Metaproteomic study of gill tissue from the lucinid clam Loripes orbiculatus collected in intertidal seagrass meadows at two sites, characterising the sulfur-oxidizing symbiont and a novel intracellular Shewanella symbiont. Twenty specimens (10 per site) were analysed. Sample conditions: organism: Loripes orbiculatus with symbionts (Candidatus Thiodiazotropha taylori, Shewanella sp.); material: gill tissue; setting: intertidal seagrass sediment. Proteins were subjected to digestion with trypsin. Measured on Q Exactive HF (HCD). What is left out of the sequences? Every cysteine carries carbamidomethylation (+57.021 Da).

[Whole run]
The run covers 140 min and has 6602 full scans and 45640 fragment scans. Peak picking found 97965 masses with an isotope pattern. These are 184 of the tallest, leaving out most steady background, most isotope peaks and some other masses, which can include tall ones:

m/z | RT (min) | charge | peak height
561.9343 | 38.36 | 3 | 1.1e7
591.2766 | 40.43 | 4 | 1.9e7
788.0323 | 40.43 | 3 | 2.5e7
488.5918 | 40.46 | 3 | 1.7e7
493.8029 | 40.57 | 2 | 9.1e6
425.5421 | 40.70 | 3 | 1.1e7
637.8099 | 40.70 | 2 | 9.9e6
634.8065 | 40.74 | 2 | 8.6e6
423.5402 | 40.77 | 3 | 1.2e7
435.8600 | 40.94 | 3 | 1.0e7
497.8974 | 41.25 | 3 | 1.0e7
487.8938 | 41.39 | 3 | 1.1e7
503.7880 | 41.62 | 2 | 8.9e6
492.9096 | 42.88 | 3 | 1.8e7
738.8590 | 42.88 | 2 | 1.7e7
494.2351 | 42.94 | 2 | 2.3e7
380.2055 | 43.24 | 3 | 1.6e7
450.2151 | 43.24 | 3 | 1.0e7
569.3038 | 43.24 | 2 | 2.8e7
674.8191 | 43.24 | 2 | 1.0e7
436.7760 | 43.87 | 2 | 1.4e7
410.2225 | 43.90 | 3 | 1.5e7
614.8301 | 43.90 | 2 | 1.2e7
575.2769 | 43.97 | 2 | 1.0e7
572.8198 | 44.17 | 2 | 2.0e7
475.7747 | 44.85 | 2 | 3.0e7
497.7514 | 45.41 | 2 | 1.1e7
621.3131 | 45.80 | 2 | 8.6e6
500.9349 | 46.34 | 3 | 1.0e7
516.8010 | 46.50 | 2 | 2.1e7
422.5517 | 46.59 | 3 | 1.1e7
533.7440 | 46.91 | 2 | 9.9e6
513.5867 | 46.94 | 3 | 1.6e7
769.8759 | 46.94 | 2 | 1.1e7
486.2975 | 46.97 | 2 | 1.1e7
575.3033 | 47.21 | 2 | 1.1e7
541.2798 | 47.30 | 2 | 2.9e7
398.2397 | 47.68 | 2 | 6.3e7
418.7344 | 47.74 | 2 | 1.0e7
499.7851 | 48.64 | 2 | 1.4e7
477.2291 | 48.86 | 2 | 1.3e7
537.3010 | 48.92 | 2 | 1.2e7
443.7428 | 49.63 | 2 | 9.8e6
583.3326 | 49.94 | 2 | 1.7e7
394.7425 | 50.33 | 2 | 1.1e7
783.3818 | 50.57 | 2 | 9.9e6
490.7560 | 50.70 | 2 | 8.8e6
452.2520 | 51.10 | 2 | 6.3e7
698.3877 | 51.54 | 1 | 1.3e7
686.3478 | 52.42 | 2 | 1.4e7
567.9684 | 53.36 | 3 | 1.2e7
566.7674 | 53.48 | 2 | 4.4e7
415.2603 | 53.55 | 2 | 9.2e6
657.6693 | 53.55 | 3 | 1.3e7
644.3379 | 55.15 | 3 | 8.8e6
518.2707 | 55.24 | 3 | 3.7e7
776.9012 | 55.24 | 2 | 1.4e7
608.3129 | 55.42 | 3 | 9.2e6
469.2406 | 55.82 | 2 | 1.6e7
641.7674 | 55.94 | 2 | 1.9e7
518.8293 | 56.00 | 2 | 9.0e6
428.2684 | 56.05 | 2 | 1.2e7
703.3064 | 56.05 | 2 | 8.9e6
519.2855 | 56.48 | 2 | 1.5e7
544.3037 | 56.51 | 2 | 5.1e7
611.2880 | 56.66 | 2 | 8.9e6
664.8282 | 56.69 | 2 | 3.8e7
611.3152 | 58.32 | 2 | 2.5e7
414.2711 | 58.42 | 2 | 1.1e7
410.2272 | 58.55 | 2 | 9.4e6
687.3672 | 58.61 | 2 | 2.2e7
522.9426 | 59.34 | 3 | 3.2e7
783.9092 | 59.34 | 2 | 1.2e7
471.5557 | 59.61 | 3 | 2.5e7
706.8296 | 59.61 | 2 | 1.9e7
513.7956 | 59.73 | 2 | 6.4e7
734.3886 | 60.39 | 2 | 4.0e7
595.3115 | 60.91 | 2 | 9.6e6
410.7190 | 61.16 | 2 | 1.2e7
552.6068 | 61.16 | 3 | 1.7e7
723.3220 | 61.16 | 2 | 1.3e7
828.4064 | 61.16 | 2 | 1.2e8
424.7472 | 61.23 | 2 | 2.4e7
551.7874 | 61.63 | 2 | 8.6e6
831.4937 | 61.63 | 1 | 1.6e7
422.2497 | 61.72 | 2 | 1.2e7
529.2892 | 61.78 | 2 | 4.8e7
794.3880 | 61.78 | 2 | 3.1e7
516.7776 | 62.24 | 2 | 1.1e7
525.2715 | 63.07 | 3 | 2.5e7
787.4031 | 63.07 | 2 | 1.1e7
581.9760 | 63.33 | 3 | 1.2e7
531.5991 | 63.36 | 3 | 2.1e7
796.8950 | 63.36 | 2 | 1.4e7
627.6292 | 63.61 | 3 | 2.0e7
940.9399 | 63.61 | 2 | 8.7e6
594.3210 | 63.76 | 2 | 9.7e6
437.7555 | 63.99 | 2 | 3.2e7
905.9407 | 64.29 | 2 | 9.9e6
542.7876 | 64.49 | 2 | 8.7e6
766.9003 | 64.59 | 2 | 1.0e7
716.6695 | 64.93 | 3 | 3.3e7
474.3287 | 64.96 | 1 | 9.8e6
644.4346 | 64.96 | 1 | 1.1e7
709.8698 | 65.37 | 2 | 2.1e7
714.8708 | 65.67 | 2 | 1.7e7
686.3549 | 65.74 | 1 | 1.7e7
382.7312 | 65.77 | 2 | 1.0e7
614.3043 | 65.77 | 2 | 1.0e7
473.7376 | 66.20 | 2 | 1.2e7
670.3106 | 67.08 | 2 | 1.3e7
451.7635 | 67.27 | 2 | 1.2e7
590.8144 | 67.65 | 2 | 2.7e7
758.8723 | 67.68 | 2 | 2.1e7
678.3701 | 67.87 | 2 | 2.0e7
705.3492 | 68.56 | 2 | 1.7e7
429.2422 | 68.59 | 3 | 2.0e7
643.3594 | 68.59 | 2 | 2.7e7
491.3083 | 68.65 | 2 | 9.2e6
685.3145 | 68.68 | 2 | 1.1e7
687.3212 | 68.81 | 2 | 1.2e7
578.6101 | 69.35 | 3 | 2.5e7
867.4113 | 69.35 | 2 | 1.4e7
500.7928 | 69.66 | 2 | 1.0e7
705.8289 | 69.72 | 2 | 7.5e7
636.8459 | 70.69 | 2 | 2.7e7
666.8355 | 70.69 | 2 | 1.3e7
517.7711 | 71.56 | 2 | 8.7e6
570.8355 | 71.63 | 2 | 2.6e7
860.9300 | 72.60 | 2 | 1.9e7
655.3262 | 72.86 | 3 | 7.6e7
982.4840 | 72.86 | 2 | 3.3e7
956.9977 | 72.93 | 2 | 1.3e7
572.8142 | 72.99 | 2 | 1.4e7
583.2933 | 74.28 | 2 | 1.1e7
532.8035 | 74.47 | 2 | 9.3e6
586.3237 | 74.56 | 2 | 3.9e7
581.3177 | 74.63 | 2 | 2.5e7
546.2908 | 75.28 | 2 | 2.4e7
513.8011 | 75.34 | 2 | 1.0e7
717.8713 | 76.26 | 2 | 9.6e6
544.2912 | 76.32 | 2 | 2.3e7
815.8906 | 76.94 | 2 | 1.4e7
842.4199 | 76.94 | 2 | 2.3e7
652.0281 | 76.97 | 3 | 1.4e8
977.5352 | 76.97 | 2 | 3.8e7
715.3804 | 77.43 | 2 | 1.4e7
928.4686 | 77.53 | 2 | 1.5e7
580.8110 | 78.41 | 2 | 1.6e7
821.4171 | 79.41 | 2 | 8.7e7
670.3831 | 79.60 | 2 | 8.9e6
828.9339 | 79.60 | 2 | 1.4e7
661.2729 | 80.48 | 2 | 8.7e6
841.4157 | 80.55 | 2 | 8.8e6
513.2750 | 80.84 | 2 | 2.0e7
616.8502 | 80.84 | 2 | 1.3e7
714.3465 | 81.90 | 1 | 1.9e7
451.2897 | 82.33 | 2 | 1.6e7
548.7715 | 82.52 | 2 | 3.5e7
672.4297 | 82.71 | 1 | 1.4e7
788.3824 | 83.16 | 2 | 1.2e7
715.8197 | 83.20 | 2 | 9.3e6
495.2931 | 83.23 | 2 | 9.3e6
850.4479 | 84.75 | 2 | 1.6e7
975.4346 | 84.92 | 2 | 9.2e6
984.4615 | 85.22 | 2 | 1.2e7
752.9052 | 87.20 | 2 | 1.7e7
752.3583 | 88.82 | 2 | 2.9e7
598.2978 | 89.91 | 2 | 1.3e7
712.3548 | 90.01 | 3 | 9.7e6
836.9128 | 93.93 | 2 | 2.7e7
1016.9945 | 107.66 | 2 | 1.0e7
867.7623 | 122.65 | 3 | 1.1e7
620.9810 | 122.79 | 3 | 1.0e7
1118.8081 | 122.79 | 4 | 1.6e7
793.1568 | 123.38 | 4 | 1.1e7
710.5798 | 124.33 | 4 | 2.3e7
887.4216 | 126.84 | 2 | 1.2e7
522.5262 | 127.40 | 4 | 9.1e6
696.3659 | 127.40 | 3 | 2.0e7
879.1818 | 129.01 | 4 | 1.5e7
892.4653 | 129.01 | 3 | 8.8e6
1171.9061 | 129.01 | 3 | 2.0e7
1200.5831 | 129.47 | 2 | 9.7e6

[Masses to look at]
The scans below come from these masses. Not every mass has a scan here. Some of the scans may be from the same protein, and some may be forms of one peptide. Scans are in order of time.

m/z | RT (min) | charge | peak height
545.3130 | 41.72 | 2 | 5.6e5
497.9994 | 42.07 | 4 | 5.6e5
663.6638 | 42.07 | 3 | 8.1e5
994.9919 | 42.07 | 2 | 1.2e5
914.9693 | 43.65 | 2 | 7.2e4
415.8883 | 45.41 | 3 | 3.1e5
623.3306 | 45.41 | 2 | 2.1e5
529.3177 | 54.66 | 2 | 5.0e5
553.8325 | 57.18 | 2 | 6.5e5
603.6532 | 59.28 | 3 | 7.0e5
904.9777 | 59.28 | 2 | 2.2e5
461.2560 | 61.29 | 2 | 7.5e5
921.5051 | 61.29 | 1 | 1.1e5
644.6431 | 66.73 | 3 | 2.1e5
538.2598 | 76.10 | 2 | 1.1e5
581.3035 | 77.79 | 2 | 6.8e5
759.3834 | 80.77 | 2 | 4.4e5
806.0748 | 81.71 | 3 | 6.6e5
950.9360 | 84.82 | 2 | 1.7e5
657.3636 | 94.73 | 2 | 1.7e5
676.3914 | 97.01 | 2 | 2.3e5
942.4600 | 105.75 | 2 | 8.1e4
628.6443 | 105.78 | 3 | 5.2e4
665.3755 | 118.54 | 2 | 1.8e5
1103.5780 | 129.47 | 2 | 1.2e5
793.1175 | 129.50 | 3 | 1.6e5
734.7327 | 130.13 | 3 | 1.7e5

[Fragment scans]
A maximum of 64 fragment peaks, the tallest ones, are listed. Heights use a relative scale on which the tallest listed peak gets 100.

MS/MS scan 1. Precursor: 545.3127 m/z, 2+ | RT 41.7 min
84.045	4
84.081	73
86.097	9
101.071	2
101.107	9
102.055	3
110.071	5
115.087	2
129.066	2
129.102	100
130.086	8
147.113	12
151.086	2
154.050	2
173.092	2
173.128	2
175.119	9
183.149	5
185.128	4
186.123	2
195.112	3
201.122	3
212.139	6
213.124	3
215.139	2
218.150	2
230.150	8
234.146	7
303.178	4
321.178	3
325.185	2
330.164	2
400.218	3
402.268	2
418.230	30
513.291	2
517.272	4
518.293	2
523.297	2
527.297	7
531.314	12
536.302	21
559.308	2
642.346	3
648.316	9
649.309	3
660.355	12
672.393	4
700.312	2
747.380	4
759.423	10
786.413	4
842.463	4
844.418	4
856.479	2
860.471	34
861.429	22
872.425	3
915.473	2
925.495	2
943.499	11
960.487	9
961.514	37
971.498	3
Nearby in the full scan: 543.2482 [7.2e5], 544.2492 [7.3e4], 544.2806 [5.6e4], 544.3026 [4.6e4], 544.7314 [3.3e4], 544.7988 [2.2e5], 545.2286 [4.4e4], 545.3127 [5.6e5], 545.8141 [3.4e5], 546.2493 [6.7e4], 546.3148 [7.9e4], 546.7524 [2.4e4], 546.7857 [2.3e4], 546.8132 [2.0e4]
Matched peaks:
m/z 147.113: y1
m/z 234.146: y2
m/z 321.178: y3
m/z 418.230: y4
m/z 531.314: y5
m/z 660.355: y6
m/z 759.423: y7
m/z 860.471: y8
m/z 961.514: y9
m/z 230.150: b2
m/z 559.308: b5
m/z 672.393: b6
m/z 856.479: b8
m/z 129.102: y1-H2O
m/z 130.086: y1-NH3
m/z 400.218: y4-H2O
m/z 642.346: y6-H2O
m/z 842.463: y8-H2O
m/z 212.139: b2-H2O
m/z 213.124: b2-NH3
m/z 925.495: b9-H2O
m/z 101.107: a1
m/z 536.302: p-H2O++
m/z 173.128: internal TV-CO
m/z 201.122: internal TV
m/z 330.164: internal TVE
m/z 84.045: Imm-E-H2O
m/z 84.081: Imm-K-NH3
m/z 86.097: Imm-L/I
m/z 102.055: Imm-E
Proposed sequence: KTTVELPSSK
Confidence in the match: 0.99

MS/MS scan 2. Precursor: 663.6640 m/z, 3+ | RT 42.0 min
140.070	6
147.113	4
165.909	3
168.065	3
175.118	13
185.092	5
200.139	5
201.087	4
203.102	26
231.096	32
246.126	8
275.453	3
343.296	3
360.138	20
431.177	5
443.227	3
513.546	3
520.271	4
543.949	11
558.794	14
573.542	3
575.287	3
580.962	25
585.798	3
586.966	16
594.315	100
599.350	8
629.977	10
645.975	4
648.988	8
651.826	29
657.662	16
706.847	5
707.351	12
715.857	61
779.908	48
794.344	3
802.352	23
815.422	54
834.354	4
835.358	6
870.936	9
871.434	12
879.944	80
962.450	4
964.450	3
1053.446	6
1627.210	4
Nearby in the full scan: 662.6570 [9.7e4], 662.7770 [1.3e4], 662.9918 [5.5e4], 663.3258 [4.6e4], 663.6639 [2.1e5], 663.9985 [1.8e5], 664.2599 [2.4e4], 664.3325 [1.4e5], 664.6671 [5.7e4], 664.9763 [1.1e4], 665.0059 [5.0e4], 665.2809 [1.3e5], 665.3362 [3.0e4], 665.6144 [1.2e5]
Matched peaks:
m/z 175.118: y1
m/z 558.794: y9++
m/z 594.315: y10++
m/z 651.826: y11++
m/z 715.857: y12++
m/z 779.908: y13++
m/z 815.422: y14++
m/z 543.949: y14+++
m/z 879.944: y15++
m/z 586.966: y15+++
m/z 629.977: y16+++
m/z 231.096: b2
m/z 360.138: b3
m/z 431.177: b4
m/z 802.352: b7
m/z 585.798: y10-NH3++
m/z 706.847: y12-H2O++
m/z 707.351: y12-NH3++
m/z 870.936: y15-H2O++
m/z 871.434: y15-NH3++
m/z 203.102: a2
m/z 657.662: p-H2O+++
m/z 200.139: internal AK
m/z 201.087: internal EA
Proposed sequence: TEEAKQDAPNREFAVQR
Confidence in the match: 0.99

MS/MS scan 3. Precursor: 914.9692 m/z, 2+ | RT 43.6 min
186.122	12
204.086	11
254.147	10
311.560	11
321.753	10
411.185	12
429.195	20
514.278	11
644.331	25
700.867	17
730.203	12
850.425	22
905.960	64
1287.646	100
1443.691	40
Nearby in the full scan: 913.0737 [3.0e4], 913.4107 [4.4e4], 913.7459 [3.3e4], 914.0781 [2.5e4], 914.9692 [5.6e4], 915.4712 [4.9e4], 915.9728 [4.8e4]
Matched peaks: -
Proposed sequence: no peptide assigned

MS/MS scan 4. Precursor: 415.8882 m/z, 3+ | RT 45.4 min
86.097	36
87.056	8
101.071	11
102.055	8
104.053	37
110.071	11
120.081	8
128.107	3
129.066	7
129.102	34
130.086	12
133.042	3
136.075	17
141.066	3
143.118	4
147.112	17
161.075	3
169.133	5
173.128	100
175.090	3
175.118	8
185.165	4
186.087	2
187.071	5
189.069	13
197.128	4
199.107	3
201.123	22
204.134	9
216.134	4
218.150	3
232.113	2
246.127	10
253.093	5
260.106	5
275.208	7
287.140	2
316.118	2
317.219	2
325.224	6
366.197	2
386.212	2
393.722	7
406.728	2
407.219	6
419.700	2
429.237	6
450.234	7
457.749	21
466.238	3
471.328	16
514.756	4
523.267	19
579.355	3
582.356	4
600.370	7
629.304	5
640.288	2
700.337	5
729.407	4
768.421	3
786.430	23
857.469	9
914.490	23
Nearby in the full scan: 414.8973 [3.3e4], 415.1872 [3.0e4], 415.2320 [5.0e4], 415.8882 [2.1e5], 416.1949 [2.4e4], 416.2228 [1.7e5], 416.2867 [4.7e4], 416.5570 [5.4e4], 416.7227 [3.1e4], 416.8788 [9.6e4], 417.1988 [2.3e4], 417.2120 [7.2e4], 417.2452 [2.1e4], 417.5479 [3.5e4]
Matched peaks:
m/z 147.112: y1
m/z 275.208: y2
m/z 471.328: y4
m/z 600.370: y5
m/z 729.407: y6
m/z 786.430: y7
m/z 393.722: y7++
m/z 857.469: y8
m/z 429.237: y8++
m/z 914.490: y9
m/z 457.749: y9++
m/z 523.267: y10++
m/z 201.123: b2
m/z 129.102: y1-H2O
m/z 130.086: y1-NH3
m/z 582.356: y5-H2O
m/z 768.421: y7-H2O
m/z 514.756: y10-NH3++
m/z 173.128: a2
m/z 101.071: internal GA-CO
m/z 129.066: internal GA
m/z 161.075: internal MG-CO
m/z 169.133: internal PV-CO
m/z 186.087: internal GAG
m/z 187.071: internal GE
m/z 189.069: internal MG
m/z 197.128: internal PV
m/z 260.106: internal MGA
m/z 325.224: internal PVK
m/z 86.097: Imm-L/I
m/z 102.055: Imm-E
m/z 104.053: Imm-M
Proposed sequence: SLMGAGEEPVKK
Confidence in the match: 0.99

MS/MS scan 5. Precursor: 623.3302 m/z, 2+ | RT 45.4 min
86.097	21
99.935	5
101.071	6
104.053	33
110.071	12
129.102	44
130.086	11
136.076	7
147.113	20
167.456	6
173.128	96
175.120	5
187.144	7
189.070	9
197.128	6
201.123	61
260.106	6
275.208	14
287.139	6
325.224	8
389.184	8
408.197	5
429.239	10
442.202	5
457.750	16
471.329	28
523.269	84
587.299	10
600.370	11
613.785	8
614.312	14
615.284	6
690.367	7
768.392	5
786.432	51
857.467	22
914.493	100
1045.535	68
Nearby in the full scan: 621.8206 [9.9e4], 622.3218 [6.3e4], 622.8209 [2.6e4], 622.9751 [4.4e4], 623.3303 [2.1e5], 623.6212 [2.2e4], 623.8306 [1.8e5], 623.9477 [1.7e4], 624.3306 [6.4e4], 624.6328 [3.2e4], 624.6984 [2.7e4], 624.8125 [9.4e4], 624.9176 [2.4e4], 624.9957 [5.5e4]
Same neutral mass as scan 4, at another charge and at about the same time. Recurring here: scan 4's y4, y5, y7, y8, y8++, y9, y9++ and y10++.
Matched peaks:
m/z 147.113: y1
m/z 275.208: y2
m/z 471.329: y4
m/z 600.370: y5
m/z 786.432: y7
m/z 857.467: y8
m/z 429.239: y8++
m/z 914.493: y9
m/z 457.750: y9++
m/z 1045.535: y10
m/z 523.269: y10++
m/z 201.123: b2
m/z 389.184: b4
m/z 129.102: y1-H2O
m/z 130.086: y1-NH3
m/z 173.128: a2
m/z 189.070: internal MG
m/z 197.128: internal PV
m/z 260.106: internal MGA
m/z 325.224: internal PVK
m/z 86.097: Imm-L/I
m/z 104.053: Imm-M
Proposed sequence: SLMGAGEEPVKK
Confidence in the match: 0.99

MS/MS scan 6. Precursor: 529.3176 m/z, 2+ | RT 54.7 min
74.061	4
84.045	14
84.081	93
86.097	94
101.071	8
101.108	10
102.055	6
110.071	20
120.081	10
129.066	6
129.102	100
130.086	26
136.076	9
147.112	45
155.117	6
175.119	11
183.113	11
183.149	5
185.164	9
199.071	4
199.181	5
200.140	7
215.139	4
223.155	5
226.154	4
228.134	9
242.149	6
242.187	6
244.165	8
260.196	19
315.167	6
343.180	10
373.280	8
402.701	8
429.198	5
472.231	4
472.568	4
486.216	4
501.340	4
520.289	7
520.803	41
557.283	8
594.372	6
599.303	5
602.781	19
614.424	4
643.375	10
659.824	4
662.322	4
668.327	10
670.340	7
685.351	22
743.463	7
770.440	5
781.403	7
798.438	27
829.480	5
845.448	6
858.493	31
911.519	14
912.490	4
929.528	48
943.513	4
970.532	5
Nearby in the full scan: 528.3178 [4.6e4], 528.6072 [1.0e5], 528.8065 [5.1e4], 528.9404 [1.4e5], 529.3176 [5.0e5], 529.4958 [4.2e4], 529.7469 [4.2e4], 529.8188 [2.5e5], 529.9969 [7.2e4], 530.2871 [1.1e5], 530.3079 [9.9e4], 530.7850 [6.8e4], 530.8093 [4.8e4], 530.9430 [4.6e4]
Matched peaks:
m/z 147.112: y1
m/z 260.196: y2
m/z 373.280: y3
m/z 501.340: y4
m/z 614.424: y5
m/z 743.463: y6
m/z 858.493: y7
m/z 929.528: y8
m/z 200.140: b2
m/z 315.167: b3
m/z 685.351: b6
m/z 343.180: b6++
m/z 798.438: b7
m/z 911.519: b8
m/z 129.102: y1-H2O
m/z 130.086: y1-NH3
m/z 242.187: y2-H2O
m/z 183.113: b2-NH3
m/z 668.327: b6-NH3
m/z 781.403: b7-NH3
m/z 101.108: a1
m/z 770.440: a7
m/z 520.803: p-NH3++
m/z 242.149: internal IQ
m/z 429.198: internal ADEI
m/z 486.216: internal DEIQ
m/z 84.045: Imm-E-H2O
m/z 84.081: Imm-K-NH3
m/z 86.097: Imm-L/I
m/z 101.071: Imm-Q
m/z 102.055: Imm-E
Proposed sequence: KADEIQILK
Confidence in the match: 0.99

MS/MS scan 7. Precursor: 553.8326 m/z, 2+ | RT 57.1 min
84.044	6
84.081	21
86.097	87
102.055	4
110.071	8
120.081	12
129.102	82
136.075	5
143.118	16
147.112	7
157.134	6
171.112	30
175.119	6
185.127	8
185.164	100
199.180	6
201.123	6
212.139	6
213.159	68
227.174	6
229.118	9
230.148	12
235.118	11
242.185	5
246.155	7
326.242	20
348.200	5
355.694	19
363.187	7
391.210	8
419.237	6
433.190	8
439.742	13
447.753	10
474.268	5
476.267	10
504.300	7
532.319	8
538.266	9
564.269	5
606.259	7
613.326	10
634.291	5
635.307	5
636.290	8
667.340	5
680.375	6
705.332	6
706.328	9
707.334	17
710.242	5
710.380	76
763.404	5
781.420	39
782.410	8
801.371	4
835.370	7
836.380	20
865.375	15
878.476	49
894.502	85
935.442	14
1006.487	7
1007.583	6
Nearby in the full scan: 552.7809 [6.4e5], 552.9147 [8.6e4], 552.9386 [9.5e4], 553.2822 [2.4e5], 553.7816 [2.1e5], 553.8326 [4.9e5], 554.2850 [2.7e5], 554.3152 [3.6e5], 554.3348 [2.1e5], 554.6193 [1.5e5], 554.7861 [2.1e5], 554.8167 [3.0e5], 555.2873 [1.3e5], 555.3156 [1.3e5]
Matched peaks:
m/z 147.112: y1
m/z 363.187: y3
m/z 476.267: y4
m/z 613.326: y5
m/z 710.380: y6
m/z 355.694: y6++
m/z 781.420: y7
m/z 391.210: y7++
m/z 894.502: y8
m/z 447.753: y8++
m/z 1007.583: y9
m/z 504.300: y9++
m/z 213.159: b2
m/z 326.242: b3
m/z 129.102: y1-H2O
m/z 763.404: y7-H2O
m/z 185.164: a2
m/z 157.134: internal LA-CO
m/z 185.127: internal LA
m/z 199.180: internal IL-CO
m/z 201.123: internal IS
m/z 227.174: internal IL
m/z 235.118: internal PH
m/z 348.200: internal PHI
m/z 419.237: internal LAPH
m/z 84.044: Imm-E-H2O
m/z 84.081: Imm-K-NH3
m/z 86.097: Imm-L/I
m/z 102.055: Imm-E
m/z 110.071: Imm-H
Proposed sequence: VILAPHISEK
Confidence in the match: 0.99

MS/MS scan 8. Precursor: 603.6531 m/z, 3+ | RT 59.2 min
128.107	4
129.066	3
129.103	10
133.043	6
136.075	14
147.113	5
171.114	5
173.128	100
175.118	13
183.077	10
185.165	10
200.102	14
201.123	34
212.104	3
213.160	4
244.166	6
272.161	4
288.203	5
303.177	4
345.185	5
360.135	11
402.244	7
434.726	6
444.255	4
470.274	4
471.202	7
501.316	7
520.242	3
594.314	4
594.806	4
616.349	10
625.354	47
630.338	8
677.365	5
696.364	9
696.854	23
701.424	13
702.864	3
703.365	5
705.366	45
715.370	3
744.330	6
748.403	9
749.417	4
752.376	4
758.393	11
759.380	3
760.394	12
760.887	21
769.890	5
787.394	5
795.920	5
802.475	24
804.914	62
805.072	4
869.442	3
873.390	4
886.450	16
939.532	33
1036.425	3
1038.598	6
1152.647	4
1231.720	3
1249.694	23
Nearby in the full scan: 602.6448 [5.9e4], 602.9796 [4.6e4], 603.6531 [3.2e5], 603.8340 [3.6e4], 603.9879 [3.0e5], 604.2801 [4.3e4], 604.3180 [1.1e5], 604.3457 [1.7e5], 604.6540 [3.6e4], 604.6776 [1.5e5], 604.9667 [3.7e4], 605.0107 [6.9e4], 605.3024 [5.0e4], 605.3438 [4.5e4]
Matched peaks:
m/z 175.118: y1
m/z 303.177: y2
m/z 402.244: y3
m/z 501.316: y4
m/z 701.424: y6
m/z 802.475: y7
m/z 939.532: y8
m/z 470.274: y8++
m/z 1038.598: y9
m/z 1152.647: y10
m/z 1249.694: y11
m/z 625.354: y11++
m/z 705.366: y12++
m/z 804.914: y14++
m/z 201.123: b2
m/z 272.161: b3
m/z 616.349: y11-H2O++
m/z 696.364: y12-H2O++
m/z 696.854: y12-NH3++
m/z 760.394: y13-H2O++
m/z 760.887: y13-NH3++
m/z 795.920: y14-H2O++
m/z 173.128: a2
m/z 244.166: a3
m/z 185.165: internal IV-CO
m/z 200.102: internal AQ
m/z 212.104: internal PN
m/z 213.160: internal IV
m/z 360.135: internal AQC
m/z 471.202: internal CPNV
m/z 133.043: Imm-C(cam)
Proposed sequence: SIAQCPNVHTSIVVQR
Confidence in the match: 0.99

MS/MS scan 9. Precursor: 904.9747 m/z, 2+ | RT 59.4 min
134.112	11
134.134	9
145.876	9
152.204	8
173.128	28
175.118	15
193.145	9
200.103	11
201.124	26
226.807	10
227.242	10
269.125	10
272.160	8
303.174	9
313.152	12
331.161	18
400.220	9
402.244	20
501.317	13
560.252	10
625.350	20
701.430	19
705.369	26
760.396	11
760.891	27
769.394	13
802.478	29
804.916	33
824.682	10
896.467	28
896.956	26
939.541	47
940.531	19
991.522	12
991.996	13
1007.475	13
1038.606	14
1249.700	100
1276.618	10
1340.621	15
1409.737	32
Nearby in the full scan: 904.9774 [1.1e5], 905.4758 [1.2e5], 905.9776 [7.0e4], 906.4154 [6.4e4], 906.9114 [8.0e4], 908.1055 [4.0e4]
Same neutral mass as scan 8, at another charge and at about the same time. Recurring here: scan 8's y6, y7, y8, y9, y11, y11++, y12++ and y14++.
Matched peaks:
m/z 175.118: y1
m/z 303.174: y2
m/z 402.244: y3
m/z 501.317: y4
m/z 701.430: y6
m/z 802.478: y7
m/z 939.541: y8
m/z 1038.606: y9
m/z 1249.700: y11
m/z 625.350: y11++
m/z 1409.737: y12
m/z 705.369: y12++
m/z 769.394: y13++
m/z 804.916: y14++
m/z 201.124: b2
m/z 272.160: b3
m/z 400.220: b4
m/z 560.252: b5
m/z 1007.475: b9
m/z 760.396: y13-H2O++
m/z 760.891: y13-NH3++
m/z 173.128: a2
m/z 896.467: p-NH3++
m/z 200.103: internal AQ
Proposed sequence: SIAQCPNVHTSIVVQR
Confidence in the match: 0.99

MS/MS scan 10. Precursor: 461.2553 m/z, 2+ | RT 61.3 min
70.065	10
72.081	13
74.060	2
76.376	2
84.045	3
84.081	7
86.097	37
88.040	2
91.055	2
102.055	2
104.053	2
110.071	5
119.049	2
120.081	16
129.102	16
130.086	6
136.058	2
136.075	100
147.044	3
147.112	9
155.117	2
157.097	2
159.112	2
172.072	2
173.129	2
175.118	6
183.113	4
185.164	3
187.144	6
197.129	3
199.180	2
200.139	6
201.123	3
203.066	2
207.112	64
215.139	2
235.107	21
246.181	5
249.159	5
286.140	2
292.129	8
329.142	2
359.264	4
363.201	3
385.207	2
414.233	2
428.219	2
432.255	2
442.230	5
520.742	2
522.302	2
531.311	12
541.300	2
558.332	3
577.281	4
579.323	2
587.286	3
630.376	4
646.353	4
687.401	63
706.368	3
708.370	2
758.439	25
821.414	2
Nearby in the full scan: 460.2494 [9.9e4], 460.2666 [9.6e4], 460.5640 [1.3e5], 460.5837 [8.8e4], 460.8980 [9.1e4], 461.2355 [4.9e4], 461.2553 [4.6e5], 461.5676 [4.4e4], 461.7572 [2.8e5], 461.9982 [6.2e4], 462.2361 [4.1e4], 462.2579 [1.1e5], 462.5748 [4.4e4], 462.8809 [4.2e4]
Matched peaks:
m/z 147.112: y1
m/z 246.181: y2
m/z 359.264: y3
m/z 531.311: y5
m/z 630.376: y6
m/z 687.401: y7
m/z 758.439: y8
m/z 235.107: b2
m/z 292.129: b3
m/z 129.102: y1-H2O
m/z 130.086: y1-NH3
m/z 207.112: a2
m/z 157.097: internal GV
m/z 286.140: internal GDI
m/z 329.142: internal GVGD
m/z 385.207: internal VGDI
m/z 72.081: Imm-V
m/z 84.081: Imm-K-NH3
m/z 86.097: Imm-L/I
m/z 88.040: Imm-D
m/z 136.075: Imm-Y
Proposed sequence: YAGVGDIVK
Confidence in the match: 0.99

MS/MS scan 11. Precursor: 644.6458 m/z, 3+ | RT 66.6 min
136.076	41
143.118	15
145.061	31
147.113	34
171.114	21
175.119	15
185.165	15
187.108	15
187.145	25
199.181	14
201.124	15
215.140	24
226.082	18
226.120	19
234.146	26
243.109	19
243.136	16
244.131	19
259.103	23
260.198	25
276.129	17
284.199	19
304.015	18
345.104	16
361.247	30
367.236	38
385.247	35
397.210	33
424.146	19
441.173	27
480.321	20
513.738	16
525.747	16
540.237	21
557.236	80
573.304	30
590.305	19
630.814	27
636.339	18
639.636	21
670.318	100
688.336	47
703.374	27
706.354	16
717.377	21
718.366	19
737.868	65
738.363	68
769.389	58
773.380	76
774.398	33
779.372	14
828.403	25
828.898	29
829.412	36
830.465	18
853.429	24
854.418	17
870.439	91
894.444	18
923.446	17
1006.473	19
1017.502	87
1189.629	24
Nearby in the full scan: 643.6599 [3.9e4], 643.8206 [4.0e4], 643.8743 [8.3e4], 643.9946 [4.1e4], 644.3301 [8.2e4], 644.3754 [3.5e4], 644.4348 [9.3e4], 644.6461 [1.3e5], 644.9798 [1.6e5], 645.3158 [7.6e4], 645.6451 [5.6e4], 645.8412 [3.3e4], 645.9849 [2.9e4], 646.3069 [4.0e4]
Matched peaks:
m/z 147.113: y1
m/z 234.146: y2
m/z 397.210: y3
m/z 557.236: y4
m/z 670.318: y5
m/z 769.389: y6
m/z 870.439: y7
m/z 1017.502: y8
m/z 573.304: y9++
m/z 630.814: y10++
m/z 737.868: y12++
m/z 773.380: y13++
m/z 894.444: y15++
m/z 145.061: b2
m/z 259.103: b3
m/z 688.336: b13++
m/z 853.429: y7-NH3
m/z 828.403: y14-H2O++
m/z 828.898: y14-NH3++
m/z 441.173: b5-NH3
m/z 540.237: b6-NH3
m/z 143.118: internal AV-CO
m/z 171.114: internal AV
m/z 201.124: internal TV
m/z 243.109: internal NQ
m/z 136.076: Imm-Y
m/z 738.363: y12++ isotope
Proposed sequence: SGNQAVDDKFTVICYSK
Confidence in the match: 0.99

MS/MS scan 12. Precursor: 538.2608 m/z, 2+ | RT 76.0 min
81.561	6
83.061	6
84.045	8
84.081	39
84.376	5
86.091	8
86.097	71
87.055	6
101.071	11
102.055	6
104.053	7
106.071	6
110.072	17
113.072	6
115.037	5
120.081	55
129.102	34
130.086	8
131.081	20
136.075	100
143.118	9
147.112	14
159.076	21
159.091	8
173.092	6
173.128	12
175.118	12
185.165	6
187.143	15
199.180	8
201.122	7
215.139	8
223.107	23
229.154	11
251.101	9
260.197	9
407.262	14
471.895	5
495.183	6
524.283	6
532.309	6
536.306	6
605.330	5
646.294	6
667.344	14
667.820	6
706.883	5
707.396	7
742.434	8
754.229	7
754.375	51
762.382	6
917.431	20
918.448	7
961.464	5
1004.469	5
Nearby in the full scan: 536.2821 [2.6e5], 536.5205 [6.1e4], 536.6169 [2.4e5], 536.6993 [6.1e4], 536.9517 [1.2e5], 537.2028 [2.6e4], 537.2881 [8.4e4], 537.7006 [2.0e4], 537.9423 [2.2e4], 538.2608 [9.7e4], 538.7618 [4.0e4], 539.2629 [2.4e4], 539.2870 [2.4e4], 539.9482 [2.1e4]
Matched peaks:
m/z 147.112: y1
m/z 260.197: y2
m/z 407.262: y3
m/z 536.306: y4
m/z 667.344: y5
m/z 754.375: y6
m/z 917.431: y7
m/z 1004.469: y8
m/z 159.076: b2
m/z 129.102: y1-H2O
m/z 130.086: y1-NH3
m/z 131.081: a2
m/z 223.107: internal SY-CO
m/z 251.101: internal SY
m/z 84.045: Imm-E-H2O
m/z 84.081: Imm-K-NH3
m/z 86.097: Imm-L/I
m/z 102.055: Imm-E
m/z 104.053: Imm-M
m/z 120.081: Imm-F
m/z 136.075: Imm-Y
Proposed sequence: ASYSMEFLK
Confidence in the match: 0.99

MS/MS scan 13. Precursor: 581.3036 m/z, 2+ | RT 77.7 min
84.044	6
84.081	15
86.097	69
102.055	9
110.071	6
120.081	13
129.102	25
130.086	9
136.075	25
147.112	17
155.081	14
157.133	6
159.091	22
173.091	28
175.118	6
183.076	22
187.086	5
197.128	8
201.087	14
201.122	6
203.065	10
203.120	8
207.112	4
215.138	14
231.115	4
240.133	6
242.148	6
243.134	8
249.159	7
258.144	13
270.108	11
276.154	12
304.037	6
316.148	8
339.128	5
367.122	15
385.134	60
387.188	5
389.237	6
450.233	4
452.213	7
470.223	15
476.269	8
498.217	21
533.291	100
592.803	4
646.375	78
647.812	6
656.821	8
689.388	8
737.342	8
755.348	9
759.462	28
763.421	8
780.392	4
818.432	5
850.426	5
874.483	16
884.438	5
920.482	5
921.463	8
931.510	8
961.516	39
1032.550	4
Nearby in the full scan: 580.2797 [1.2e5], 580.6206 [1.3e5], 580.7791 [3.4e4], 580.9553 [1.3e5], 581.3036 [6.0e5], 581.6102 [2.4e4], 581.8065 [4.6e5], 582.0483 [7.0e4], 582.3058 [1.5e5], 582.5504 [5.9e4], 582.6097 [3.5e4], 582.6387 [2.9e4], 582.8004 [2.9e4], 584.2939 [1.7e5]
Matched peaks:
m/z 147.112: y1
m/z 276.154: y2
m/z 389.237: y3
m/z 476.269: y4
m/z 533.291: y5
m/z 646.375: y6
m/z 759.462: y7
m/z 874.483: y8
m/z 961.516: y9
m/z 1032.550: y10
m/z 201.087: b2
m/z 129.102: y1-H2O
m/z 130.086: y1-NH3
m/z 258.144: y2-H2O
m/z 183.076: b2-H2O
m/z 270.108: b3-H2O
m/z 385.134: b4-H2O
m/z 498.217: b5-H2O
m/z 755.348: b8-H2O
m/z 102.055: a1
m/z 173.091: a2
m/z 201.122: internal SL
m/z 203.065: internal SD
m/z 215.138: internal LE-CO
m/z 243.134: internal LE
m/z 316.148: internal SDL
m/z 387.188: internal ASDL
m/z 84.044: Imm-E-H2O
m/z 84.081: Imm-K-NH3
m/z 86.097: Imm-L/I
Proposed sequence: EASDLLGSLEK
Confidence in the match: 0.99

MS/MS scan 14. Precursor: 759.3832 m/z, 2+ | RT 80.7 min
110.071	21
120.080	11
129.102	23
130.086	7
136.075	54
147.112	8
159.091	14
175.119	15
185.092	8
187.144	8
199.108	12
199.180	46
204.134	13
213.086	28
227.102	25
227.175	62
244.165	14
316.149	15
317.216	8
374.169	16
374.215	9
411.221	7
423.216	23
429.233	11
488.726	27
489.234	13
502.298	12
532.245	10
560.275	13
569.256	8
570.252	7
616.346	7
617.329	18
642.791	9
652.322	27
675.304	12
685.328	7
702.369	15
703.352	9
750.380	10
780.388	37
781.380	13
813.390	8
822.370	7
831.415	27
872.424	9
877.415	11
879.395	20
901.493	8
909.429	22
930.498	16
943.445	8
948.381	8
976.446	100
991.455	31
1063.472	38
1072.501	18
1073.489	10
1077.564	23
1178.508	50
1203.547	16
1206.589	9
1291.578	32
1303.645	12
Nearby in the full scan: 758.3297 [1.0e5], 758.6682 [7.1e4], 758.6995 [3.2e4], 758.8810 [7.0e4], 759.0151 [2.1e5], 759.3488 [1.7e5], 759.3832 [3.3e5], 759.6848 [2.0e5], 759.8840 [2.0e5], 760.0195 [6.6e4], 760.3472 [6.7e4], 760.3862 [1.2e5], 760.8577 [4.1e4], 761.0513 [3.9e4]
Matched peaks:
m/z 175.119: y1
m/z 374.215: y3
m/z 489.234: y4
m/z 560.275: y5
m/z 675.304: y6
m/z 822.370: y7
m/z 879.395: y8
m/z 976.446: y9
m/z 488.726: y9++
m/z 1063.472: y10
m/z 532.245: y10++
m/z 1178.508: y11
m/z 1291.578: y12
m/z 227.175: b2
m/z 199.180: a2
m/z 750.380: p-H2O++
m/z 316.149: internal IDS
m/z 429.233: internal LIDS
m/z 120.080: Imm-F
Proposed sequence: ILIDSPGFDADAQR
Confidence in the match: 0.50
Competing matches: IIIDSPGFDADAQR [0.50]
Mass alone cannot separate the I and L versions.

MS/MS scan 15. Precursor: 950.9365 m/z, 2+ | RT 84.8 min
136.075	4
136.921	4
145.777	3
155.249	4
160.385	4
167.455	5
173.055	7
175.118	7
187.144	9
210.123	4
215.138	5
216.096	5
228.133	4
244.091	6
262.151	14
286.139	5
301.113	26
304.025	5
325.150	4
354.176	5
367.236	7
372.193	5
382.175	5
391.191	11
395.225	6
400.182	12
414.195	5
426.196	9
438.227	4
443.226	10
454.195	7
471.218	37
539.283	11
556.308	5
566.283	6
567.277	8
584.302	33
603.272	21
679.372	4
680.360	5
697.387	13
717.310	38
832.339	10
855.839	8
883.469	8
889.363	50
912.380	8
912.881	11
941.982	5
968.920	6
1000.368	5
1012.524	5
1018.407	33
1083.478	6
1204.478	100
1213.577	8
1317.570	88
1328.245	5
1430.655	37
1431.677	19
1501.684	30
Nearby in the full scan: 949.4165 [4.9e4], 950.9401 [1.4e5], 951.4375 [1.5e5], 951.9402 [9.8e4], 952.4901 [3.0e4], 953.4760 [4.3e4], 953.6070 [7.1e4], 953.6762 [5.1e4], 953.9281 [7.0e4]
Matched peaks:
m/z 175.118: y1
m/z 262.151: y2
m/z 391.191: y3
m/z 603.272: y5
m/z 717.310: y6
m/z 832.339: y7
m/z 889.363: y8
m/z 1018.407: y9
m/z 1204.478: y10
m/z 1317.570: y11
m/z 1430.655: y12
m/z 1501.684: y13
m/z 173.055: b2
m/z 301.113: b3
m/z 400.182: b4
m/z 471.218: b5
m/z 584.302: b6
m/z 697.387: b7
m/z 883.469: b8
m/z 382.175: b4-H2O
m/z 454.195: b5-NH3
m/z 566.283: b6-H2O
m/z 567.277: b6-NH3
m/z 679.372: b7-H2O
m/z 680.360: b7-NH3
m/z 443.226: a5
m/z 556.308: a6
m/z 216.096: internal DQ-CO
m/z 228.133: internal QV
m/z 244.091: internal DQ
m/z 414.195: internal DQVA
Proposed sequence: GDQVAIIWEGDNPDESR
Confidence in the match: 0.99

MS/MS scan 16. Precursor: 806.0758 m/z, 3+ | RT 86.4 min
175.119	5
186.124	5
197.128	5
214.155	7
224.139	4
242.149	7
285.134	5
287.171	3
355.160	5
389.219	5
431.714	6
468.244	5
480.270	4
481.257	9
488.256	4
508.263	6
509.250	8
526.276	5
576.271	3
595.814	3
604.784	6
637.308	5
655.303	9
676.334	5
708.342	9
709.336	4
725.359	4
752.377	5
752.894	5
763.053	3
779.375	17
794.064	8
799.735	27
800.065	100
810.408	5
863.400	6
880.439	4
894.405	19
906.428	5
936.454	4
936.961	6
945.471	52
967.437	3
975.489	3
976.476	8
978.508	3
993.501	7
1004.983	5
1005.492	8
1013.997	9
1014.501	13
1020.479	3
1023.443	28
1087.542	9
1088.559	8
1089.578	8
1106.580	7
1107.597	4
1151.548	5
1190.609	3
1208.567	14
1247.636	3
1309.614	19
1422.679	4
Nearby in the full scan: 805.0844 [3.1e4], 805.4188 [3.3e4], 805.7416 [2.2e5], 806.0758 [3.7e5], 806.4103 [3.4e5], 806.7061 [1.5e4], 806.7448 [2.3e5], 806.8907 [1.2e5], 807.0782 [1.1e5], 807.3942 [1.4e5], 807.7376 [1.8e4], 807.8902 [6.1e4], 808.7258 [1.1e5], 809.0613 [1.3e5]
Matched peaks: -
Proposed sequence: no confident match
A peptide near this m/z would explain some peaks: QLFHPEQLITGKEDAANNYAR (3+, m/z 805.74): y1 175.119, b2 242.149, b3 389.219, b4 526.276, y5 637.308, y6 708.342, b6 752.377, y7 779.375, y8 894.405, y9 1023.443, y10 1151.548, y11 1208.567, y12 1309.614

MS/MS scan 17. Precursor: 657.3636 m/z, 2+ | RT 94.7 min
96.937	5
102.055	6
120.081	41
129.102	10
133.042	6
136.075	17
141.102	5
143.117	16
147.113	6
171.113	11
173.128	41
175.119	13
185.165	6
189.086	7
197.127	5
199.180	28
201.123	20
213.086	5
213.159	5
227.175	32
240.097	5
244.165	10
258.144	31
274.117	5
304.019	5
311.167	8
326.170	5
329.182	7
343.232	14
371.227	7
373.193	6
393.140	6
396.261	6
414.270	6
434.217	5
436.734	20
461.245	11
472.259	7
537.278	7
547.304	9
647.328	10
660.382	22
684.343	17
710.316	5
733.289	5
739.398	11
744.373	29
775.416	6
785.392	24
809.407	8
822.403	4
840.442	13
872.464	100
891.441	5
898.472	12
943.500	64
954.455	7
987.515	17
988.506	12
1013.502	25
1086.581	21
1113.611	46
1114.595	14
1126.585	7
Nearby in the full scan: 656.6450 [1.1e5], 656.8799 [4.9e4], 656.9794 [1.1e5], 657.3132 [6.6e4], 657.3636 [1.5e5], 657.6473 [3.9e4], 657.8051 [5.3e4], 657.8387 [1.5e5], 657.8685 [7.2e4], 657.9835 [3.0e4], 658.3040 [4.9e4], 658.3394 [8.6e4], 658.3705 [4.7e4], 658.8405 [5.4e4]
Matched peaks:
m/z 175.119: y1
m/z 434.217: y3
m/z 547.304: y4
m/z 660.382: y5
m/z 775.416: y6
m/z 872.464: y7
m/z 436.734: y7++
m/z 943.500: y8
m/z 472.259: y8++
m/z 1113.611: y10
m/z 201.123: b2
m/z 258.144: b3
m/z 371.227: b4
m/z 173.128: a2
m/z 343.232: a4
m/z 143.117: internal IG-CO
m/z 171.113: internal IG
m/z 185.165: internal LV-CO
m/z 199.180: internal IL-CO
m/z 213.086: internal PD
m/z 213.159: internal LV
m/z 227.175: internal IL
m/z 326.170: internal PDI
m/z 373.193: internal LVC
m/z 133.042: Imm-C(cam)
Proposed sequence: SIGIAPDILVCR
Confidence in the match: 0.85
Competing matches: SIGIAPDVLICR [0.15]
The evidence is split between these peptides.

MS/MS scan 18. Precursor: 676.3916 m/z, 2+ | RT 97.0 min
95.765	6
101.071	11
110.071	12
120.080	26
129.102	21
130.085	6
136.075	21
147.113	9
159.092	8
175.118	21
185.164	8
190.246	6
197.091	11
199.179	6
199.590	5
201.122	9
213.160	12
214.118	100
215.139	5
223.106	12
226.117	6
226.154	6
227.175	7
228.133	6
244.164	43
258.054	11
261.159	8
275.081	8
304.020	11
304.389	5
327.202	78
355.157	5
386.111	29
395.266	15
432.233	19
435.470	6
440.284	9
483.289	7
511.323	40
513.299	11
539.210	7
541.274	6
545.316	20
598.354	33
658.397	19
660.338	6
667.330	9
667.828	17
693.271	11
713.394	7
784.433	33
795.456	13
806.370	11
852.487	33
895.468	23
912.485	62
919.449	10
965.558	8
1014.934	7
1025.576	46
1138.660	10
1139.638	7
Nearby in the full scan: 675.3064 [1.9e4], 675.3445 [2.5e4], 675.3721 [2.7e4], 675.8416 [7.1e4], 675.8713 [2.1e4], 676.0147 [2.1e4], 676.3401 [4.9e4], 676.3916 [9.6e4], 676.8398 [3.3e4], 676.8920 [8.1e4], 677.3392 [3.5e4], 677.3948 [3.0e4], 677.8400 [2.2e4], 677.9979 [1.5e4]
Matched peaks:
m/z 147.113: y1
m/z 244.164: y2
m/z 511.323: y5
m/z 598.354: y6
m/z 784.433: y7
m/z 912.485: y8
m/z 1025.576: y9
m/z 1138.660: y10
m/z 214.118: b2
m/z 327.202: b3
m/z 440.284: b4
m/z 129.102: y1-H2O
m/z 130.085: y1-NH3
m/z 226.154: y2-H2O
m/z 895.468: y8-NH3
m/z 197.091: b2-NH3
m/z 199.179: internal LI-CO
m/z 227.175: internal LI
m/z 228.133: internal NL
m/z 101.071: Imm-Q
m/z 159.092: Imm-W
Proposed sequence: VNLIQWSPGLPK
Confidence in the match: 0.99

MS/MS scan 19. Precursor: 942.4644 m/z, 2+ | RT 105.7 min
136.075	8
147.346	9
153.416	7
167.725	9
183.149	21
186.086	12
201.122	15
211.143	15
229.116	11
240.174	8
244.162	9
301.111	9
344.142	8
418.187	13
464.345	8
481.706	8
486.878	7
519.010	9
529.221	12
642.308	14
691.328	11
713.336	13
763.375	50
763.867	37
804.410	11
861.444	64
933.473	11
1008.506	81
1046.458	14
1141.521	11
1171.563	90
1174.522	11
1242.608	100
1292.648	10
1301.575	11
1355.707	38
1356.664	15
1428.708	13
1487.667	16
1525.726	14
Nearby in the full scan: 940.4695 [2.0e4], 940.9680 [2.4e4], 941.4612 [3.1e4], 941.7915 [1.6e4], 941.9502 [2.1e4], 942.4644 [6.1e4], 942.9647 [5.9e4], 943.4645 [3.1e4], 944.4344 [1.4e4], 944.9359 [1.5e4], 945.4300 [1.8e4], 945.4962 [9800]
Matched peaks:
m/z 691.328: y6
m/z 804.410: y7
m/z 861.444: y8
m/z 1008.506: y9
m/z 1171.563: y10
m/z 1242.608: y11
m/z 1355.707: y12
m/z 229.116: b2
m/z 344.142: b3
m/z 529.221: b5
m/z 642.308: b6
m/z 713.336: b7
m/z 201.122: a2
m/z 933.473: p-H2O++
m/z 186.086: internal GQ
m/z 301.111: internal DGQ
m/z 136.075: Imm-Y
Proposed sequence: DLDGQLAYFGLQTESAR
Confidence in the match: 0.99

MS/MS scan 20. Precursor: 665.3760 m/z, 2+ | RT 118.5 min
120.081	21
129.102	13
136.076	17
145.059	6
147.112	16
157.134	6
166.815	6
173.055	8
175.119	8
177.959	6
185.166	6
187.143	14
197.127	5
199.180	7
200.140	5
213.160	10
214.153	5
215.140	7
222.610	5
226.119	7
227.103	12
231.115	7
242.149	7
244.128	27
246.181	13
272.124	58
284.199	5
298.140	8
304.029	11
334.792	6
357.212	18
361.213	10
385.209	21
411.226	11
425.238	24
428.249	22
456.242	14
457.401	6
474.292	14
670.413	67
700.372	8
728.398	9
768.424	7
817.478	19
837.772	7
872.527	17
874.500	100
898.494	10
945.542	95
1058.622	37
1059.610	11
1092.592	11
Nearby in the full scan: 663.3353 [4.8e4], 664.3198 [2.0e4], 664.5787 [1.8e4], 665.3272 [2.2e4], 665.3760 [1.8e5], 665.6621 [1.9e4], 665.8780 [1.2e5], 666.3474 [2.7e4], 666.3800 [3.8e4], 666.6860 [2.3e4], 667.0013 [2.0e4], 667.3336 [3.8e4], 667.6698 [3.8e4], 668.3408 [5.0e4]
Matched peaks:
m/z 147.112: y1
m/z 246.181: y2
m/z 474.292: y4
m/z 670.413: y6
m/z 817.478: y7
m/z 874.500: y8
m/z 945.542: y9
m/z 1058.622: y10
m/z 173.055: b2
m/z 272.124: b3
m/z 385.209: b4
m/z 456.242: b5
m/z 129.102: y1-H2O
m/z 145.059: a2
m/z 244.128: a3
m/z 357.212: a4
m/z 428.249: a5
m/z 185.166: internal VL-CO
m/z 197.127: internal PV
m/z 213.160: internal VL
m/z 242.149: internal LAG
m/z 284.199: internal VLA
m/z 425.238: internal PVLD
m/z 120.081: Imm-F
Proposed sequence: N(+0.98)GVLAGFPVLDVK
Confidence in the match: 0.98

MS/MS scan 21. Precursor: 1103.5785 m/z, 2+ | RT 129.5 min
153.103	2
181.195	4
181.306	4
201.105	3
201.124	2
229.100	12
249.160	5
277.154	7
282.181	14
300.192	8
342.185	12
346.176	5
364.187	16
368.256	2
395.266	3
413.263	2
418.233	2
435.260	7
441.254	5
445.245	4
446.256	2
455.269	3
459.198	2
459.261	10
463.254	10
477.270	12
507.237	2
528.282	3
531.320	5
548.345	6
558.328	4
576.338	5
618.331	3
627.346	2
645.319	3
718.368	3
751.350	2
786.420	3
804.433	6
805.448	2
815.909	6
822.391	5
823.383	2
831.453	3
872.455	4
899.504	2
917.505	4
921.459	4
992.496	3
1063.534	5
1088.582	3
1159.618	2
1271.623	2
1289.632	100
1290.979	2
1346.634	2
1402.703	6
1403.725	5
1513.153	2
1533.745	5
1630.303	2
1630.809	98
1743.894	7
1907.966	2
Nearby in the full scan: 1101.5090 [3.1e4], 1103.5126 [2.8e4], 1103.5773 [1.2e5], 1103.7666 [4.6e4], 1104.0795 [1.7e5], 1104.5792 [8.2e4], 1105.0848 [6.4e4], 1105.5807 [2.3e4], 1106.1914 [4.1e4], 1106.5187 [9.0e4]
Matched peaks:
m/z 507.237: y4
m/z 751.350: y6
m/z 822.391: y7
m/z 921.459: y8
m/z 992.496: y9
m/z 1063.534: y10
m/z 1289.632: y12
m/z 645.319: y12++
m/z 1402.703: y13
m/z 1533.745: y14
m/z 1630.809: y15
m/z 815.909: y15++
m/z 1743.894: y16
m/z 872.455: y16++
m/z 300.192: b3
m/z 463.254: b4
m/z 576.338: b5
m/z 804.433: b7
m/z 917.505: b8
m/z 1271.623: y12-H2O
m/z 282.181: b3-H2O
m/z 445.245: b4-H2O
m/z 558.328: b5-H2O
m/z 786.420: b7-H2O
m/z 899.504: b8-H2O
m/z 435.260: a4
m/z 548.345: a5
m/z 201.105: internal PM-CO
m/z 201.124: internal SL
m/z 229.100: internal PM
m/z 249.160: internal LY-CO
m/z 277.154: internal LY
m/z 342.185: internal LPM
m/z 346.176: internal SLY-H2O
m/z 364.187: internal SLY
m/z 455.269: internal LPMI
m/z 477.270: internal SLYL
Proposed sequence: VSLYLPMIPEAAVAMLACTR
Confidence in the match: 0.99

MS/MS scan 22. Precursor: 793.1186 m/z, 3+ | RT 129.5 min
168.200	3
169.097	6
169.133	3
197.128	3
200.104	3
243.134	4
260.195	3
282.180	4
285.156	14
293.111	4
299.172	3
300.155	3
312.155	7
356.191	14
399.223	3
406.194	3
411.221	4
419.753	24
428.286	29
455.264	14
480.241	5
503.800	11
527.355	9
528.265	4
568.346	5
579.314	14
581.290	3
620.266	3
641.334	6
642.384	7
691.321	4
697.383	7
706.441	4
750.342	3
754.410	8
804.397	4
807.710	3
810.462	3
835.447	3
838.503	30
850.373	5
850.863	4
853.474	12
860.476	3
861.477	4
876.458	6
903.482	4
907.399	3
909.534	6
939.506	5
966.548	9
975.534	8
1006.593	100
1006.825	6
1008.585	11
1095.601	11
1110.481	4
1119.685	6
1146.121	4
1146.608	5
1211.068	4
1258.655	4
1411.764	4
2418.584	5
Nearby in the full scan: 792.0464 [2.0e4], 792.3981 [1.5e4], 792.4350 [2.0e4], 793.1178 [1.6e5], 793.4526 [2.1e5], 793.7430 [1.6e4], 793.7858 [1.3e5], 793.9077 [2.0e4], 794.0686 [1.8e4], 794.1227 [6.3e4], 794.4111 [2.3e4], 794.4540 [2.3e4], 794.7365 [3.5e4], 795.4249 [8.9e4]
Matched peaks: -
Proposed sequence: no reliable match

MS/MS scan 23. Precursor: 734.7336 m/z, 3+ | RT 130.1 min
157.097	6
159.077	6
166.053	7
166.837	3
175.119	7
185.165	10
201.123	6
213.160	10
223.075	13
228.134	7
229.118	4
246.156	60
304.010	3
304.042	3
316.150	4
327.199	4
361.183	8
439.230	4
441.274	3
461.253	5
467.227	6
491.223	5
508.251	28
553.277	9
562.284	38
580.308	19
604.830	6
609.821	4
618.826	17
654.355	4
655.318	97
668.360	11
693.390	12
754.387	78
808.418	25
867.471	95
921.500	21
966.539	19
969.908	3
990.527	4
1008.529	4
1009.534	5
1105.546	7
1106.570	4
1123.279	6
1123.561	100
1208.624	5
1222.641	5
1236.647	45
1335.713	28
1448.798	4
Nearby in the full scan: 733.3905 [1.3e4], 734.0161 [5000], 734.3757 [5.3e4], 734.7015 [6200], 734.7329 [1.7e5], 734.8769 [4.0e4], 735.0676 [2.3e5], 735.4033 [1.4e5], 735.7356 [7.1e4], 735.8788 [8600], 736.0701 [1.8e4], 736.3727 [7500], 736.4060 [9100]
Matched peaks:
m/z 175.119: y1
m/z 246.156: y2
m/z 361.183: y3
m/z 508.251: y4
m/z 655.318: y5
m/z 754.387: y6
m/z 867.471: y7
m/z 966.539: y8
m/z 467.227: b4
m/z 580.308: b5
m/z 693.390: b6
m/z 808.418: b7
m/z 921.500: b8
m/z 461.253: b8++
m/z 1008.529: b9
m/z 1123.561: b10
m/z 562.284: b10++
m/z 1236.647: b11
m/z 618.826: b11++
m/z 1335.713: b12
m/z 668.360: b12++
m/z 1448.798: b13
m/z 491.223: y4-NH3
m/z 990.527: b9-H2O
m/z 1105.546: b10-H2O
m/z 553.277: b10-H2O++
m/z 609.821: b11-H2O++
m/z 439.230: a4
m/z 185.165: internal LV-CO
m/z 201.123: internal LS
m/z 213.160: internal LV
m/z 229.118: internal ID
m/z 316.150: internal DLS
m/z 1009.534: b9 isotope
Proposed sequence: ITDHIIDLSDLVLVFFDAR
Confidence in the match: 0.99

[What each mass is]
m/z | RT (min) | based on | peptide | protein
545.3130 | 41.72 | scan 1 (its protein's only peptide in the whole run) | KTTVELPSSK | rpsH (rests on one peptide)
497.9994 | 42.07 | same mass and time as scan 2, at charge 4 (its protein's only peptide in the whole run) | TEEAKQDAPNREFAVQR | Protein-export chaperone SecB (A0A9E4TAC4) (rests on one peptide)
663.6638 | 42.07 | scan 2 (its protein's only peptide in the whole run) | TEEAKQDAPNREFAVQR | Protein-export chaperone SecB (A0A9E4TAC4) (rests on one peptide)
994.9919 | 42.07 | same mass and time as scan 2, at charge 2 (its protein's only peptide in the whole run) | TEEAKQDAPNREFAVQR | Protein-export chaperone SecB (A0A9E4TAC4) (rests on one peptide)
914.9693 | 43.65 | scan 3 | no label | -
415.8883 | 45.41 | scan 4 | SLMGAGEEPVKK | acs
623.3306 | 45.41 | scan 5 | SLMGAGEEPVKK | acs
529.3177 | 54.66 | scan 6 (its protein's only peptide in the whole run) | KADEIQILK | glnA (rests on one peptide)
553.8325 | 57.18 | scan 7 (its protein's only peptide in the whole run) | VILAPHISEK | rplW (rests on one peptide)
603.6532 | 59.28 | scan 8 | SIAQCPNVHTSIVVQR | acs
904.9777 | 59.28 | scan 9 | SIAQCPNVHTSIVVQR | acs
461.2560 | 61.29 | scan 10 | YAGVGDIVK | rplN
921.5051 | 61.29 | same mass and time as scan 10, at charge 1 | YAGVGDIVK | rplN
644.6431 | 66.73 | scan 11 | SGNQAVDDKFTVICYSK | Dynamin family protein (A0A9E4NJ23)
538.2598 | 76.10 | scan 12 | ASYSMEFLK | Elongation factor G (A0A2T3GWF0)
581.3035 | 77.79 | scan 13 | EASDLLGSLEK | -
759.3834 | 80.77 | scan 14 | ILIDSPGFDADAQR (I or L uncertain) | Dynamin family protein (A0A9E4NJ23)
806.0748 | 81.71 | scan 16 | no label | -
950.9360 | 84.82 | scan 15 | GDQVAIIWEGDNPDESR | acs
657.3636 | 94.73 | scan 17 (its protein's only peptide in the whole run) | SIGIAPDILVCR | pyrG (rests on one peptide)
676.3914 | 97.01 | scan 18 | VNLIQWSPGLPK | acs
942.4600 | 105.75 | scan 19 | DLDGQLAYFGLQTESAR | Nitric oxide reductase activation protein NorD (A0A9E4KER1)
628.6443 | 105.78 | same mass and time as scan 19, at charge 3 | DLDGQLAYFGLQTESAR | Nitric oxide reductase activation protein NorD (A0A9E4KER1)
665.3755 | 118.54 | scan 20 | N(+0.98)GVLAGFPVLDVK | Elongation factor G (A0A2T3GWF0)
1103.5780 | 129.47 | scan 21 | VSLYLPMIPEAAVAMLACTR | acs
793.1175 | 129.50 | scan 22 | no label | -
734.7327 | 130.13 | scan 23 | ITDHIIDLSDLVLVFFDAR | Dynamin family protein (A0A9E4NJ23)

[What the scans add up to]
- Scans 4, 5, 8, 9, 15, 18 and 21: 5 peptides of Acetyl-coenzyme A synthetase (acs, A0A9E4PXU1, Candidatus Thiodiazotropha). These scans cover residues 91-107, 136-155, 206-221, 362-373 and 593-604 of its 648 residues.
- Scans 11, 14 and 23: 3 peptides of Dynamin family protein (JAY77_08385, A0A9E4NJ23, Candidatus Thiodiazotropha). These scans cover residues 87-103, 159-172 and 178-196 of its 500 residues.
- Scans 12 and 20: 2 peptides of Elongation factor G (fusA_1, A0A2T3GWF0, Shewanella algae). These scans cover residues 557-569 and 673-681 of its 698 residues.